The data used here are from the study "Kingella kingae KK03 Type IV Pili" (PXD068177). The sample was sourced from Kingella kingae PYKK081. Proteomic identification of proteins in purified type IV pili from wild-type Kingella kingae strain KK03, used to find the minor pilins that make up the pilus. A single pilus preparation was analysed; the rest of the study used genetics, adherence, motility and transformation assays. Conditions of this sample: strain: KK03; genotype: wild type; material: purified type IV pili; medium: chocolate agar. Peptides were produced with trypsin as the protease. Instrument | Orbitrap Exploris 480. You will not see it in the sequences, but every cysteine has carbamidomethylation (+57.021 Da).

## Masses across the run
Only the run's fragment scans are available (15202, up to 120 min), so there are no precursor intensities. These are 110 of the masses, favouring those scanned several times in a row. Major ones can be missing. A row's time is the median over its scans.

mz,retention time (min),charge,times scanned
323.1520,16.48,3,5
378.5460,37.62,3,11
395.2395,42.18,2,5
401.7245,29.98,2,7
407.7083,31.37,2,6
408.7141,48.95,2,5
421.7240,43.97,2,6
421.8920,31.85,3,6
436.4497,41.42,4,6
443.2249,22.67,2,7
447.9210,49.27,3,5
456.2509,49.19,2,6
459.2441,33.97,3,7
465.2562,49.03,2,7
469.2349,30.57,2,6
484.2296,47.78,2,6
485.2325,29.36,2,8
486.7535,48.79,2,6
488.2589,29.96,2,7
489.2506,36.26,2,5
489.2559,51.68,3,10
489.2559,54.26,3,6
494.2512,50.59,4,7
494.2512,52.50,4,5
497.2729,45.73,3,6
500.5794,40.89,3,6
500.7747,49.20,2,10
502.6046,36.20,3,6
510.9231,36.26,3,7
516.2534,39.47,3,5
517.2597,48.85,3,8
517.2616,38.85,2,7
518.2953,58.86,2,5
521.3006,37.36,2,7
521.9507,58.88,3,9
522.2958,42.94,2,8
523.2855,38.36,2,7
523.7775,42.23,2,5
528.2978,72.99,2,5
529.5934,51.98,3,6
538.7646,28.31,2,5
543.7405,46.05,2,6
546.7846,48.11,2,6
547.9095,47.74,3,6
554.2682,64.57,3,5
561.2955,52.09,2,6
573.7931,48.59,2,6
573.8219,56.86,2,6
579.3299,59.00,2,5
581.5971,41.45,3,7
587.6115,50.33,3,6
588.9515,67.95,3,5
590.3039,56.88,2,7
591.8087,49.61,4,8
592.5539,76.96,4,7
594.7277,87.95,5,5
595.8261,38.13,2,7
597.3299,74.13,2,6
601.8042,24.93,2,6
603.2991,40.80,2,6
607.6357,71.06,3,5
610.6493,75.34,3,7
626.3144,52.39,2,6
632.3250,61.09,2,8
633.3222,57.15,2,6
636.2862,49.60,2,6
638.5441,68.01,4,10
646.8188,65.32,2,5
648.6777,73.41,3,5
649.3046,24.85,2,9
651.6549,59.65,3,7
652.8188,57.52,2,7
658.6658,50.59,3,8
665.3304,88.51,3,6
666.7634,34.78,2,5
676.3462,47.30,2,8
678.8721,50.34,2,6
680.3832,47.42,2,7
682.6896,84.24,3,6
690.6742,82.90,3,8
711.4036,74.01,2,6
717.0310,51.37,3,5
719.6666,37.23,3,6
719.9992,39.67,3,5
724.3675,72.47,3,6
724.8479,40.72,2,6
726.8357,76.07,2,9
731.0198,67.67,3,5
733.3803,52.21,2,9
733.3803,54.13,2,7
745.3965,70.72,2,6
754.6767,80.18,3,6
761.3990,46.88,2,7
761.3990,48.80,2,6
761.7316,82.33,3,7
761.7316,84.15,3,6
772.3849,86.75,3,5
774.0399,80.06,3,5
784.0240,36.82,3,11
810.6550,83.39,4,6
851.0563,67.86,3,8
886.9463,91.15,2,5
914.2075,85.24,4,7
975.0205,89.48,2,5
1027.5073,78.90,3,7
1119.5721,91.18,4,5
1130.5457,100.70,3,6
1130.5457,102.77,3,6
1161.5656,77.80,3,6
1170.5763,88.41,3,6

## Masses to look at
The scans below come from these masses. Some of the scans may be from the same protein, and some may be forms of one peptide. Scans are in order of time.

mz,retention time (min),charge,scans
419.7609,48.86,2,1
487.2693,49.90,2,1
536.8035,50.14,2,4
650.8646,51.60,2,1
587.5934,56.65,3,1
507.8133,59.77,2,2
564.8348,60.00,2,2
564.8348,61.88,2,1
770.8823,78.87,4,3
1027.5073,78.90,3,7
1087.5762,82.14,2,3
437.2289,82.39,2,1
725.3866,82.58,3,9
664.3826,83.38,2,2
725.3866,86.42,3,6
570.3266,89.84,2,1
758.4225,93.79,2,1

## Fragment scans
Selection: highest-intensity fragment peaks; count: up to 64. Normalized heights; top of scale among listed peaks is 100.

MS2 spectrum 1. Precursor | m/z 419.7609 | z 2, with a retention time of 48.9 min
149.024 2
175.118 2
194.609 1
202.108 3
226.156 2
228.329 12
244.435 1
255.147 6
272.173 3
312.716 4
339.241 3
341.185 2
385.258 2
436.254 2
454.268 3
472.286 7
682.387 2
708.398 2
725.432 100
Peaks accounted for: no assignments
Interpretation: no peptide assigned

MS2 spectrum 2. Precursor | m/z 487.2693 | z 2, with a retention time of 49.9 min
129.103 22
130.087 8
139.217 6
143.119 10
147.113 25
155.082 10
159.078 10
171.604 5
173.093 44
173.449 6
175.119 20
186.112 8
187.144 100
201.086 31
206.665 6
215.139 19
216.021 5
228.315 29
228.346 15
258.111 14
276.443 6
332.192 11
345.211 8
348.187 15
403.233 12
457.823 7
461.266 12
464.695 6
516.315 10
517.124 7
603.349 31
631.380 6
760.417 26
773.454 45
Peaks accounted for: 773.45 [y9]; 173.09 [a2]; 201.09 [b2]; 603.35 [y7]; 147.11 [y1]; 129.10 [y1-H2O]; 258.11 [b3]; 403.23 [y5]; 332.19 [y4]; 516.32 [y6]; 130.09 [y1-NH3]
Interpretation: AEGLSLAGGAK
Probability: 99%
Not ruled out: n/a

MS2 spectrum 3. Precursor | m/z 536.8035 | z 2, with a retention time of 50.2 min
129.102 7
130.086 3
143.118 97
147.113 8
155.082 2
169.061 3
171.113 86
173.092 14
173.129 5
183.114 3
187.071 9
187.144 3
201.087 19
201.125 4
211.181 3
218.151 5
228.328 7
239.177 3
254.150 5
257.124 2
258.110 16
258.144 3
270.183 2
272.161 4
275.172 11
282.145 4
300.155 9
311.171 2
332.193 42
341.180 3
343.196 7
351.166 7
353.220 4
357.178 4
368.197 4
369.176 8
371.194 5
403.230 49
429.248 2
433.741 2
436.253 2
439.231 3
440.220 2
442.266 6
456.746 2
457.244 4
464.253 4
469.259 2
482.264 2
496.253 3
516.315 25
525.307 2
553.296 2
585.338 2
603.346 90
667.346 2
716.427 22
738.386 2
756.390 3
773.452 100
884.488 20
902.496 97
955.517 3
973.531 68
Against scan 2, this peptide measures about 99.07 Da heavier. The peaks in common include scan 2's y1, y4, y5, y6, y7 and y9. Shifted by that mass: scan 2's b2 to 300.16 (b3 here), b3 to 357.18 (b4 here).
Peaks accounted for: 773.45 [y9]; 902.50 [y10]; 143.12 [a2]; 603.35 [y7]; 171.11 [b2]; 973.53 [y11]; 403.23 [y5]; 332.19 [y4]; 516.32 [y6]; 716.43 [y8]; 884.49 [y10-H2O]; 201.09 [internal AE]; 258.11 [internal AEG]; 173.09 [internal AE-CO]; 275.17 [y3]; 187.07 [internal EG]; 300.16 [b3]; 147.11 [y1]; 129.10 [y1-H2O]; 371.19 [internal AEGL]; 218.15 [y2]; 357.18 [b4]; 272.16 [a3]; 282.15 [b3-H2O]; 201.13 [y2-NH3]; 258.14 [y3-NH3]; 955.52 [y11-H2O]; 130.09 [y1-NH3]; 169.06 [internal EG-H2O]; 257.12 [internal AGGA]; 585.34 [y7-H2O]
Interpretation: VAEGLSLAGGAK
Probability: 99%
Not ruled out: n/a

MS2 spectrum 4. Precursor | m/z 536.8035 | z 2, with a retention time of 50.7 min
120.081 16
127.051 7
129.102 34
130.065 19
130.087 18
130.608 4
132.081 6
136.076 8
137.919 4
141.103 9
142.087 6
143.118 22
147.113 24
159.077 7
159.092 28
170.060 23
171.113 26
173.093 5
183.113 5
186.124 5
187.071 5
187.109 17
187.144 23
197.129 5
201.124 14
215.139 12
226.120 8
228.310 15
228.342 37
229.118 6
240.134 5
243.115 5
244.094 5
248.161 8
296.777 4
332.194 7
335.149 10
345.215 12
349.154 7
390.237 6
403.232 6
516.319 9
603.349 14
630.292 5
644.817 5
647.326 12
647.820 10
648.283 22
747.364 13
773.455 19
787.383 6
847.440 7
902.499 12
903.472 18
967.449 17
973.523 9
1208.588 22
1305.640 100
Same precursor as scan 3. Shared peaks include that scan's b2, y1, y4, y5, y6, y7, y9 and y10.
Peaks accounted for: 129.10 [y1-H2O]; 171.11 [b2]; 147.11 [y1]; 143.12 [a2]; 773.46 [y9]; 130.09 [y1-NH3]; 201.12 [y2-NH3]; 603.35 [y7]; 902.50 [y10]; 516.32 [y6]; 332.19 [y4]; 403.23 [y5]
Interpretation: VAEGLSLAGGAK
Probability: 99%
Not ruled out: n/a

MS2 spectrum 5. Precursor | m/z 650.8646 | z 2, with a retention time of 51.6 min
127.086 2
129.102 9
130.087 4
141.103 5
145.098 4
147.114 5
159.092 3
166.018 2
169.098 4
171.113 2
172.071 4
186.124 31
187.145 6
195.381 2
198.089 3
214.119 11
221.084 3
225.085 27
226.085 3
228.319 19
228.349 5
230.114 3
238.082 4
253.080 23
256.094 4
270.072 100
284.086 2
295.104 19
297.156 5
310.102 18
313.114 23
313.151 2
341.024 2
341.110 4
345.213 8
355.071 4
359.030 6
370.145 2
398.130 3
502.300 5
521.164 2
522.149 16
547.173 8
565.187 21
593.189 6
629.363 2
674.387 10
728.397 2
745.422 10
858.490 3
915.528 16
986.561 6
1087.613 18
Peaks accounted for: 186.12 [a2]; 1087.61 [y11]; 915.53 [y9]; 214.12 [b2]; 745.42 [y7]; 674.39 [y6]; 129.10 [y1-H2O]; 986.56 [y10]; 502.30 [y4]; 297.16 [b3-H2O]; 147.11 [y1]; 130.09 [y1-NH3]; 230.11 [internal TAG]; 728.40 [b8]
Interpretation: NVTAGLATANQIK
Probability: 99%
Not ruled out: n/a

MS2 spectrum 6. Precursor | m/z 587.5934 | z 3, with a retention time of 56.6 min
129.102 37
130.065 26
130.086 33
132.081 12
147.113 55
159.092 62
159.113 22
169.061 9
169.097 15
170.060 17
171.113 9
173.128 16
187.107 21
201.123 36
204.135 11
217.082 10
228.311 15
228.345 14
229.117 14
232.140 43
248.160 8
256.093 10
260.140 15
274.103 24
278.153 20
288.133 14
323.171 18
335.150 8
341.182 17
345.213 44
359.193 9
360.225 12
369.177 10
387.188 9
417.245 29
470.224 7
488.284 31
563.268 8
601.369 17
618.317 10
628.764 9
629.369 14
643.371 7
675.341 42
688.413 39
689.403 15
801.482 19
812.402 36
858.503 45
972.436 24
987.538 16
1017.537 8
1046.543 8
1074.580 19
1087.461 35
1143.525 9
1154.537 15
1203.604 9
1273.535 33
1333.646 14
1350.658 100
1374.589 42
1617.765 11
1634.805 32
Peaks accounted for: 159.09 [imm(W)]; 232.14 [y2]; 675.34 [y7]; 1374.59 [y12]; 812.40 [y8]; 1087.46 [y10]; 1273.54 [y11]; 972.44 [y9]; 274.10 [b3]; 369.18 [b4-H2O]; 256.09 [b3-H2O]; 618.32 [y6]; 359.19 [a4]; 387.19 [b4]; 169.06 [b2-H2O]; 628.76 [y11-NH3^2]; 470.22 [b5-H2O]
Interpretation: EGSITWDCHGGTLDGR
Probability: 99%
Not ruled out: n/a

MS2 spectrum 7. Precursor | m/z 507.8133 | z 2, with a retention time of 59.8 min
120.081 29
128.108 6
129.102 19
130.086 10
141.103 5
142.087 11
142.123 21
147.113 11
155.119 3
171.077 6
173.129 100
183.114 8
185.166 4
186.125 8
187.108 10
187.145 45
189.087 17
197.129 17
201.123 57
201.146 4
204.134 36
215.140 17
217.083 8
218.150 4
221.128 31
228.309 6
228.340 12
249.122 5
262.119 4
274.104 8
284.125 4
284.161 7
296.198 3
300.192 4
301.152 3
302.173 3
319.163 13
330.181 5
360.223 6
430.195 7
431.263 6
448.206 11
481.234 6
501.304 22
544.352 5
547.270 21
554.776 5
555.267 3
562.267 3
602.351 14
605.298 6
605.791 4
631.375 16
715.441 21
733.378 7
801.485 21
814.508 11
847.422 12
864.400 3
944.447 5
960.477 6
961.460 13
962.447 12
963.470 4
Peaks accounted for: 173.13 [a2]; 201.12 [b2]; 501.30 [y5]; 715.44 [y7]; 129.10 [y1-H2O]; 602.35 [y6]; 147.11 [y1]; 814.51 [y8]; 130.09 [y1-NH3]; 183.11 [b2-H2O]; 284.16 [internal PSV]; 300.19 [b3]; 218.15 [y2]
Interpretation: SLVLTPSVAK
Probability: 99%
Not ruled out: n/a

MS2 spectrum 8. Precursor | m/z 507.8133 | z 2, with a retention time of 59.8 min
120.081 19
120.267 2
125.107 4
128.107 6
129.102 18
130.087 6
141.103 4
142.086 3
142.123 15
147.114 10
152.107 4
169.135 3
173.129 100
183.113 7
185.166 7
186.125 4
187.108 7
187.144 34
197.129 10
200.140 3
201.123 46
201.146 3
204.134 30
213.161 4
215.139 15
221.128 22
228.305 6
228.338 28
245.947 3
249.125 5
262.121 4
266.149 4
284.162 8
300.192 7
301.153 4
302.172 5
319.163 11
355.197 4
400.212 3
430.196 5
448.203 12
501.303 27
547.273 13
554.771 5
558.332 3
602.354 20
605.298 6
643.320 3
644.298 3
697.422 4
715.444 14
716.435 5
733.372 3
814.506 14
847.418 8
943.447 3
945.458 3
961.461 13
Same precursor as scan 7 and at about the same time. Shared peaks include scan 7's b2, b3, y1, y5, y6, y7 and y8.
Peaks accounted for: 173.13 [a2]; 201.12 [b2]; 501.30 [y5]; 602.35 [y6]; 129.10 [y1-H2O]; 715.44 [y7]; 814.51 [y8]; 147.11 [y1]; 284.16 [internal PSV]; 300.19 [b3]; 183.11 [b2-H2O]; 130.09 [y1-NH3]; 266.15 [internal PSV-H2O]; 355.20 [internal PSVA]; 697.42 [y7-H2O]; 200.14 [y2-H2O]
Interpretation: SLVLTPSVAK
Probability: 99%
Not ruled out: n/a

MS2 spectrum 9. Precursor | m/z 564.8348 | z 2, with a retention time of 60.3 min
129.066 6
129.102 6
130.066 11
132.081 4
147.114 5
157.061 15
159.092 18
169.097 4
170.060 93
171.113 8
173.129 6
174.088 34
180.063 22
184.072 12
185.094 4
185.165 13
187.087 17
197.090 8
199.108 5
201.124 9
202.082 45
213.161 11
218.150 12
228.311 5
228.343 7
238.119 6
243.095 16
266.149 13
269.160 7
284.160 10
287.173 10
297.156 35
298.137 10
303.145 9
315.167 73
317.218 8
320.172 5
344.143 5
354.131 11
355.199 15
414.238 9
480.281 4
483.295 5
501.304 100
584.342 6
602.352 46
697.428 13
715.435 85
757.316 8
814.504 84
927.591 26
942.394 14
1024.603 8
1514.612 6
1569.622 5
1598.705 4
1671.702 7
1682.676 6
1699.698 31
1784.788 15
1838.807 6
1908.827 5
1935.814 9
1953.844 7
Relative to scan 7, the neutral mass is about 114.04 Da heavier. Shared peaks include that scan's y1, y2, y5, y6, y7 and y8. Shifted by that mass: that scan's b2 to 315.17 (b3 here), b3 to 414.24 (b4 here).
Peaks accounted for: 501.30 [y5]; 715.44 [y7]; 814.50 [y8]; 315.17 [b3]; 602.35 [y6]; 202.08 [b2]; 297.16 [b3-H2O]; 174.09 [a2]; 927.59 [y9]; 355.20 [internal PSVA]; 185.17 [internal LV-CO]; 266.15 [internal PSV-H2O]; 697.43 [y7-H2O]; 218.15 [y2]; 184.07 [b2-H2O]; 213.16 [internal LV]; 287.17 [a3]; 284.16 [internal PSV]; 298.14 [b3-NH3]; 414.24 [b4]; 201.12 [y2-NH3]; 317.22 [y3]; 171.11 [internal VA]; 584.34 [y6-H2O]; 129.10 [y1-H2O]; 147.11 [y1]; 483.30 [y5-H2O]; 199.11 [internal TP]; 185.09 [internal PS]
Interpretation: NSLVLTPSVAK
Probability: 99%
Not ruled out: n/a

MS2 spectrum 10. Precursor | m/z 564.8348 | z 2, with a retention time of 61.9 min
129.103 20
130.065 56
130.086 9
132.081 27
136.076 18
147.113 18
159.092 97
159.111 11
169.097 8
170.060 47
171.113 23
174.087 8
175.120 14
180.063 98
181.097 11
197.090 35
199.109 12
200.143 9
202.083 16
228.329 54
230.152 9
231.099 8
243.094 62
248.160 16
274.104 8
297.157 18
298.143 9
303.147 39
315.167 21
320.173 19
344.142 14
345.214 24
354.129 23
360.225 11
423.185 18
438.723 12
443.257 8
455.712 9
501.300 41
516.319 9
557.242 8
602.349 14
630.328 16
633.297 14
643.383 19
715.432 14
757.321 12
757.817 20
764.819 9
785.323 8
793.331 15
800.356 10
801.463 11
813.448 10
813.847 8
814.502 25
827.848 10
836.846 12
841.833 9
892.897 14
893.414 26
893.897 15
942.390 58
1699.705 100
Same precursor as scan 9, but 2 min later. The peaks in common include that scan's b2, b3, y1, y5, y6, y7 and y8.
Peaks accounted for: 501.30 [y5]; 814.50 [y8]; 315.17 [b3]; 129.10 [y1-H2O]; 147.11 [y1]; 297.16 [b3-H2O]; 202.08 [b2]; 715.43 [y7]; 602.35 [y6]; 130.09 [y1-NH3]; 298.14 [b3-NH3]; 174.09 [a2]
Interpretation: NSLVLTPSVAK
Probability: 90%
Not ruled out: n/a

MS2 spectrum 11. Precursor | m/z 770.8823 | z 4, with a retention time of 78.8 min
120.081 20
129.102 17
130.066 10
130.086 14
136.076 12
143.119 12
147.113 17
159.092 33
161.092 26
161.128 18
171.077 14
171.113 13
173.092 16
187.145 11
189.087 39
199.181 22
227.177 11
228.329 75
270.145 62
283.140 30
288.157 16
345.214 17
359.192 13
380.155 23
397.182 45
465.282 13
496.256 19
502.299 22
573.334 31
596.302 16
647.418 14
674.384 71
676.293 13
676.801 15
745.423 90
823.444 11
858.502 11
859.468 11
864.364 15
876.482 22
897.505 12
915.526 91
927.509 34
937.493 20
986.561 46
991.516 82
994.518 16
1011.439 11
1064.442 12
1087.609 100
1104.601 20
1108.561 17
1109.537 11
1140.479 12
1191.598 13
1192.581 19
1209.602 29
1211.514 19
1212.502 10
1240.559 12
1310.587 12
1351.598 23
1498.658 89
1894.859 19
Compared with scan 5, this peptide measures about 1779.79 Da heavier. Recurring here: scan 5's y1, y4, y6, y7, y9, y10 and y11.
Peaks accounted for: 1087.61 [y11]; 915.53 [y9]; 745.42 [y7]; 1498.66 [b13]; 674.38 [y6]; 270.15 [b3-H2O]; 986.56 [y10]; 397.18 [internal PANN]; 189.09 [b2]; 573.33 [y5]; 283.14 [internal PAN]; 161.09 [a2]; 1351.60 [b12]; 502.30 [y4]; 120.08 [imm(F)]; 1894.86 [b17]; 129.10 [y1-H2O]; 147.11 [y1]; 288.16 [b3]; 173.09 [internal TA]; 676.80 [b12^2+i]; 171.08 [b2-H2O]; 130.09 [y1-NH3]; 171.11 [internal VA]; 359.19 [b4]; 676.29 [b12^2]; 136.08 [imm(Y)]; 897.51 [y9-H2O]; 143.12 [internal VA-CO]; 858.50 [y8]
Interpretation: TSVAEYYASHNQFPANNVTAGLATANQIK
Probability: 99%
Not ruled out: n/a

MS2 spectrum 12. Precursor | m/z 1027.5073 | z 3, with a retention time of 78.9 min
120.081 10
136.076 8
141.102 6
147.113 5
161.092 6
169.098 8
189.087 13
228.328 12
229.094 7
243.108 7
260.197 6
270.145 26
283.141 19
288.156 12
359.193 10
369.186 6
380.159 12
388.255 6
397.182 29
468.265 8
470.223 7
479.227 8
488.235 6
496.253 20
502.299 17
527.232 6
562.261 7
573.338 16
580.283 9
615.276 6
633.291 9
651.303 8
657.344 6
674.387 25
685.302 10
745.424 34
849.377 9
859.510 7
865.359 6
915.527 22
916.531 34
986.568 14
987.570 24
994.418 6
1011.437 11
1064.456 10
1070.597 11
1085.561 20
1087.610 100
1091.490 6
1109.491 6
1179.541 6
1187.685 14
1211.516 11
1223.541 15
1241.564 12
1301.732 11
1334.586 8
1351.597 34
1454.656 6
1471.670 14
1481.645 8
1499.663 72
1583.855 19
Same neutral mass as scan 11, in a different charge state and at about the same time. Shared peaks include scan 11's y1, y4, y5, y6, y7, y9, y10 and y11.
Peaks accounted for: 1087.61 [y11]; 745.42 [y7]; 1351.60 [b12]; 397.18 [internal PANN]; 270.15 [b3-H2O]; 674.39 [y6]; 915.53 [y9]; 496.25 [internal PANNV]; 283.14 [internal PAN]; 502.30 [y4]; 573.34 [y5]; 1223.54 [b11]; 986.57 [y10]; 189.09 [b2]; 288.16 [b3]; 1070.60 [y11-NH3]; 359.19 [b4]; 120.08 [imm(F)]; 633.29 [b6-H2O]; 1481.65 [b13-NH3]; 169.10 [internal PA]; 651.30 [b6]; 136.08 [imm(Y)]; 470.22 [b5-H2O]; 229.09 [internal NN]; 243.11 [internal NQ]; 488.24 [b5]; 1091.49 [b10-H2O]; 161.09 [a2]; 141.10 [internal PA-CO]; 1109.49 [b10]; 388.26 [y3]; 260.20 [y2]; 147.11 [y1]
Interpretation: TSVAEYYASHNQFPANNVTAGLATANQIK
Probability: 99%
Not ruled out: n/a

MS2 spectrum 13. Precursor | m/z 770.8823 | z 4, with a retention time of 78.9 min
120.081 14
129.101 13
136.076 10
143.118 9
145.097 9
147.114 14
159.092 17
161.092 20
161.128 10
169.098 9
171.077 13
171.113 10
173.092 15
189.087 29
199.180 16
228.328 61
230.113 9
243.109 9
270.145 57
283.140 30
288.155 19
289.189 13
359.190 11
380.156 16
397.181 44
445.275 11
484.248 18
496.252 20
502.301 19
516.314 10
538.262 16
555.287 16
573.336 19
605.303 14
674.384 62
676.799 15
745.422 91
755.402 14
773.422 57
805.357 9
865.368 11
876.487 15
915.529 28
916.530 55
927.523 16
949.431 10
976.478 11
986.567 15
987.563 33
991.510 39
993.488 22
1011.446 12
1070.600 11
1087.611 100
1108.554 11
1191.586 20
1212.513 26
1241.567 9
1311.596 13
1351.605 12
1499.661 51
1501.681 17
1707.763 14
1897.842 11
Same precursor as scan 11 and at about the same time. The peaks in common include that scan's y1, y4, y5, y6, y7, y9, y10 and y11.
Peaks accounted for: 1087.61 [y11]; 745.42 [y7]; 674.38 [y6]; 270.15 [b3-H2O]; 397.18 [internal PANN]; 283.14 [internal PAN]; 189.09 [b2]; 915.53 [y9]; 161.09 [a2]; 496.25 [internal PANNV]; 573.34 [y5]; 288.16 [b3]; 502.30 [y4]; 986.57 [y10]; 120.08 [imm(F)]; 147.11 [y1]; 129.10 [y1-H2O]; 171.08 [b2-H2O]; 1351.61 [b12]; 359.19 [b4]; 136.08 [imm(Y)]; 230.11 [internal TAG]
Interpretation: TSVAEYYASHNQFPANNVTAGLATANQIK
Probability: 90%
Not ruled out: n/a

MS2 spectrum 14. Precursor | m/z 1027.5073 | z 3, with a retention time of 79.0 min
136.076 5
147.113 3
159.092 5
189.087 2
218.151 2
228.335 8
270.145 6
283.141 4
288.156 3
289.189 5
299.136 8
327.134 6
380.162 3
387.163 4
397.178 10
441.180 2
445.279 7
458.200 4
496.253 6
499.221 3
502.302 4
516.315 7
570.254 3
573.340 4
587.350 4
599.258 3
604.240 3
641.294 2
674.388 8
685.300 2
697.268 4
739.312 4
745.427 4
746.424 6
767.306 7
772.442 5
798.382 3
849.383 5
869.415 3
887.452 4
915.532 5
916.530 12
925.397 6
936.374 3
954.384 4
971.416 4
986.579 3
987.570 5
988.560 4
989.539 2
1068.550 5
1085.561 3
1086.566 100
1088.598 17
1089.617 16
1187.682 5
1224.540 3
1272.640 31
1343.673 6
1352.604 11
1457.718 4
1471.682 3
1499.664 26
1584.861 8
Same precursor as scan 12 and at about the same time. Recurring here: that scan's b3, y1, y4, y5, y6, y7, y9 and y10.
Peaks accounted for: 674.39 [y6]; 270.15 [b3-H2O]; 136.08 [imm(Y)]; 915.53 [y9]; 502.30 [y4]; 745.43 [y7]; 573.34 [y5]; 147.11 [y1]; 288.16 [b3]; 986.58 [y10]; 189.09 [b2]
Interpretation: TSVAEYYASHNQFPANNVTAGLATANQIK
Probability: 90%
Not ruled out: n/a

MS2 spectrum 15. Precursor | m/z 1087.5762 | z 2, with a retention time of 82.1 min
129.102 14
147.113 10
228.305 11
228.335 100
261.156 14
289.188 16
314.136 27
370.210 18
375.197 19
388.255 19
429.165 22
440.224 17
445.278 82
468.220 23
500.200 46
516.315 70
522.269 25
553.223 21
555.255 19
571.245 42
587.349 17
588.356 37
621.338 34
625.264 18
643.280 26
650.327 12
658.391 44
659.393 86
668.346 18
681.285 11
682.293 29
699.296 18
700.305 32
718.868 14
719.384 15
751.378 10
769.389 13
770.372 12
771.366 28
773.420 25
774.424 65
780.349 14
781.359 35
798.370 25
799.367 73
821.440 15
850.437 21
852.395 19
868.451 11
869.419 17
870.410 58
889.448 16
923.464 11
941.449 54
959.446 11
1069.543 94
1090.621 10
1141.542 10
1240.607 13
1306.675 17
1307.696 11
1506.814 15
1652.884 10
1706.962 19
Peaks accounted for: 621.34 [y5]; 522.27 [y4]; 468.22 [b5]; 850.44 [b9-H2O]; 555.26 [b6]; 375.20 [y3]; 1706.96 [y16]; 668.35 [b7]; 440.22 [a5]; 1306.68 [y12]; 1506.81 [y14]; 821.44 [y7]; 718.87 [b15-H2O^2]; 129.10 [y1-H2O]; 261.16 [y2]; 769.39 [b8]; 1240.61 [b13]; 650.33 [b7-H2O]; 868.45 [b9]; 1652.88 [b17]; 1141.54 [b12]; 1090.62 [y10]; 751.38 [b8-H2O]; 147.11 [y1]
Interpretation: GSSVHSLTVTDGVITVVFNNK
Probability: 99%
Not ruled out: n/a

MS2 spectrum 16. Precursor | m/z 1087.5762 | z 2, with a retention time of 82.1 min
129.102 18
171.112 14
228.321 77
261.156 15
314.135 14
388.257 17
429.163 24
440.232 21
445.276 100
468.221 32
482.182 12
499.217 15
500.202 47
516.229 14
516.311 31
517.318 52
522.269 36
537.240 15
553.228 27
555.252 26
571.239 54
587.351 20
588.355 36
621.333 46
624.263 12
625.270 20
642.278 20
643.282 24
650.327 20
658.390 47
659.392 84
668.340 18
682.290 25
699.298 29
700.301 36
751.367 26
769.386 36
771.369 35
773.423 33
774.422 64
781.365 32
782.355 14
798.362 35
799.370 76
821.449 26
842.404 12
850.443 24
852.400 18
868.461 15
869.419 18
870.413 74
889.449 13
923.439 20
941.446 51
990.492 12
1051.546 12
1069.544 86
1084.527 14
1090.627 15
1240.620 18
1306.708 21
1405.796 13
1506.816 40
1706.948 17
The same precursor as scan 15 and at about the same time. Shared peaks include scan 15's b13, y2, y4, y5, y7, y10, y14 and y16.
Peaks accounted for: 621.33 [y5]; 1506.82 [y14]; 522.27 [y4]; 769.39 [b8]; 468.22 [b5]; 751.37 [b8-H2O]; 821.45 [y7]; 555.25 [b6]; 850.44 [b9-H2O]; 1306.71 [y12]; 650.33 [b7-H2O]; 1240.62 [b13]; 668.34 [b7]; 129.10 [y1-H2O]; 1706.95 [y16]; 537.24 [b6-H2O]; 1090.63 [y10]; 868.46 [b9]; 261.16 [y2]; 1084.53 [b11]
Interpretation: GSSVHSLTVTDGVITVVFNNK
Probability: 99%
Not ruled out: n/a

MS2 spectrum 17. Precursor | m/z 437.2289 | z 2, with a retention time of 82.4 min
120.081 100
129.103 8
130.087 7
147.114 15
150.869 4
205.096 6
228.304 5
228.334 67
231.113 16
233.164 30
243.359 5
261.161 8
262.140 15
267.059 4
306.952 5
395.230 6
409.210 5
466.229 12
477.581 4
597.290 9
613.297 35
Peaks accounted for: no assignments
Interpretation: none found

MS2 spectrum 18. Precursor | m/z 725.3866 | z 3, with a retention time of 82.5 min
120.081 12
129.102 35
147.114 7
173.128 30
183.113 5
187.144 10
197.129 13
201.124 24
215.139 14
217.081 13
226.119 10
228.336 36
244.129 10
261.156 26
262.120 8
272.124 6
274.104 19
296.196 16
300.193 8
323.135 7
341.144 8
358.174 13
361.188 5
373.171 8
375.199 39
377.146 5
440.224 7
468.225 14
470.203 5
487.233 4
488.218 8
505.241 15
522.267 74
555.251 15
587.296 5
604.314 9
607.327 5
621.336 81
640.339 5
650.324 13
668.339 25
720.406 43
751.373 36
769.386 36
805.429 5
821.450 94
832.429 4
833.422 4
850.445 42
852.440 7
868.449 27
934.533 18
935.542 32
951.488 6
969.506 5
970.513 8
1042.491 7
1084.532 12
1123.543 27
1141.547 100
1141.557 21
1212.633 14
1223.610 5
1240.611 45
The same neutral mass as scan 15, in a different charge state and at about the same time. Shared peaks include scan 15's b12, b13, y1, y2, y3, y4, y5 and y7.
Peaks accounted for: 1141.55 [b12]; 821.45 [y7]; 621.34 [y5]; 522.27 [y4]; 1240.61 [b13]; 720.41 [y6]; 850.45 [b9-H2O]; 375.20 [y3]; 769.39 [b8]; 751.37 [b8-H2O]; 129.10 [y1-H2O]; 173.13 [internal SL-CO]; 868.45 [b9]; 1123.54 [b12-H2O]; 261.16 [y2]; 668.34 [b7]; 201.12 [internal SL]; 274.10 [internal TDG]; 934.53 [y8]; 555.25 [b6]; 505.24 [y4-NH3]; 468.23 [b5]; 215.14 [internal LT]; 217.08 [internal TD]; 650.32 [b7-H2O]; 197.13 [internal LT-H2O]; 358.17 [y3-NH3]; 1084.53 [b11]; 120.08 [imm(F)]; 244.13 [y2-NH3]; 187.14 [internal LT-CO]; 604.31 [y5-NH3]; 373.17 [internal VTDG]; 300.19 [internal TVV]; 262.12 [internal FN]; 440.22 [a5]; 147.11 [y1]; 951.49 [b10-H2O]; 272.12 [internal DGV]; 183.11 [internal SL-H2O]; 640.34 [a7]; 361.19 [internal VFN]; 969.51 [b10]
Interpretation: GSSVHSLTVTDGVITVVFNNK
Probability: 99%
Not ruled out: n/a

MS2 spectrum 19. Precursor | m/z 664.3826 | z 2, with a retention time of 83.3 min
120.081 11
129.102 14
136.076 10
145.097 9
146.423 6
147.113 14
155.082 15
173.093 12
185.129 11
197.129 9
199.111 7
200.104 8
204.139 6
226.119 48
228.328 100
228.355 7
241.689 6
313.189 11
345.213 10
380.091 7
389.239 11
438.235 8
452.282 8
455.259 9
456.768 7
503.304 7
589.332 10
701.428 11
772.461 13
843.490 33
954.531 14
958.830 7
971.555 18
Peaks accounted for: 226.12 [b3-H2O]; 843.49 [y8]; 971.56 [y9]; 155.08 [b2-H2O]; 147.11 [y1]; 129.10 [y1-H2O]; 954.53 [y9-NH3]; 772.46 [y7]; 173.09 [b2]; 313.19 [internal ALQ]; 389.24 [y3]; 701.43 [y6]; 185.13 [internal AL]; 145.10 [a2]; 200.10 [internal QA]
Interpretation: ATALQAALAQIEK
Probability: 99%
Not ruled out: n/a

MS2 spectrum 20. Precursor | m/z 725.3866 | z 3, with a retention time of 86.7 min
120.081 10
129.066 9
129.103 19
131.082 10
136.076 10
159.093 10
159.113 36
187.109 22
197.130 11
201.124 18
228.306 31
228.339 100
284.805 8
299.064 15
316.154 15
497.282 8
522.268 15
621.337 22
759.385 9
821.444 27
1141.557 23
Same precursor as scan 18, but 4 min later. The peaks in common include scan 18's b12, y4, y5 and y7.
Peaks accounted for: 821.44 [y7]; 1141.56 [b12]; 621.34 [y5]; 129.10 [y1-H2O]; 522.27 [y4]; 131.08 [y2^2]; 120.08 [imm(F)]
Interpretation: GSSVHSLTVTDGVITVVFNNK
Probability: 90%
Not ruled out: n/a

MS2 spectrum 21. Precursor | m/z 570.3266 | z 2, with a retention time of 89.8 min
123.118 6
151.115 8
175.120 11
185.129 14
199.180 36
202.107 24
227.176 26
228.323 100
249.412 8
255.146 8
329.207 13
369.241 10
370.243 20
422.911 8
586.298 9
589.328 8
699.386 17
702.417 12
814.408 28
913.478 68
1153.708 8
Peaks accounted for: 913.48 [y7]; 199.18 [a2]; 814.41 [y6]; 227.18 [b2]; 699.39 [y5]; 175.12 [y1]; 586.30 [y4]
Interpretation: LLVDLFTYR
Probability: 99%
Not ruled out: n/a

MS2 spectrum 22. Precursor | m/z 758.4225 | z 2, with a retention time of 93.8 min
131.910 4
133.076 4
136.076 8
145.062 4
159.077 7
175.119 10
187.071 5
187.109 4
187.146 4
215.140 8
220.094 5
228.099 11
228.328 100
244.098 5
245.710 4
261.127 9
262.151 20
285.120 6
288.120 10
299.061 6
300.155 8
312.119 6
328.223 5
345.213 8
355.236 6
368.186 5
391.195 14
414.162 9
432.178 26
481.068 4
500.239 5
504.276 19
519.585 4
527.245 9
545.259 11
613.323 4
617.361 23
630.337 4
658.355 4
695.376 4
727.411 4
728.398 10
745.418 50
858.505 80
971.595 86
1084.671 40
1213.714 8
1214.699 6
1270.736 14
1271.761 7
Peaks accounted for: 971.60 [y8]; 858.51 [y7]; 745.42 [y6]; 1084.67 [y9]; 432.18 [b5]; 617.36 [y5]; 262.15 [y2]; 504.28 [y4]; 1270.74 [y11]; 391.20 [y3]; 545.26 [b6]; 228.10 [b3-H2O]; 728.40 [y6-NH3]; 288.12 [internal TGE]; 175.12 [y1]; 527.25 [b6-H2O]; 414.16 [b5-H2O]; 1213.71 [y10]; 300.16 [internal GEL]; 159.08 [internal TG]; 355.24 [internal LLQ]; 285.12 [b4-H2O]; 187.07 [internal GE]; 727.41 [y6-H2O]; 145.06 [b2]
Interpretation: GSTGELLLQLLESR
Probability: 99%
Not ruled out: n/a

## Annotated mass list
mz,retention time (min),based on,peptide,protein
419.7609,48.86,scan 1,unknown,-
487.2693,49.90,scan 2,AEGLSLAGGAK,pilA2
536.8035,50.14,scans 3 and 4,VAEGLSLAGGAK,pilA2
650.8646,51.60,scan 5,NVTAGLATANQIK,pilA2
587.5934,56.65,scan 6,EGSITWDCHGGTLDGR,pilA2
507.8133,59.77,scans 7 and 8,SLVLTPSVAK,pilA2
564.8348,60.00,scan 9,NSLVLTPSVAK,pilA2
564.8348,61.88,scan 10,NSLVLTPSVAK,pilA2
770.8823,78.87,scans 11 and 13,TSVAEYYASHNQFPANNVTAGLATANQIK,pilA2
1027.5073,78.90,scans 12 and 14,TSVAEYYASHNQFPANNVTAGLATANQIK,pilA2
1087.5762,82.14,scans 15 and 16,GSSVHSLTVTDGVITVVFNNK,pilA2
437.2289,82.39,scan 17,unknown,-
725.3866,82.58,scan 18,GSSVHSLTVTDGVITVVFNNK,pilA2
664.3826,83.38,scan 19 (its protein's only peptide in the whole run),ATALQAALAQIEK,recA (rests on one peptide)
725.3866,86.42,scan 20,GSSVHSLTVTDGVITVVFNNK,pilA2
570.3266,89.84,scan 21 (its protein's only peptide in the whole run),LLVDLFTYR,apt (rests on one peptide)
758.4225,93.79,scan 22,GSTGELLLQLLESR,rpsD

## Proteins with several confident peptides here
- Scans 2, 3, 4, 5, 6, 7, 8, 9, 10, 11, 12, 13, 14, 15, 16, 18 and 20: 8 peptides of PilA2 (pilA2, B6SE74). These scans cover residues 40-101 and 108-134 of its 142 residues.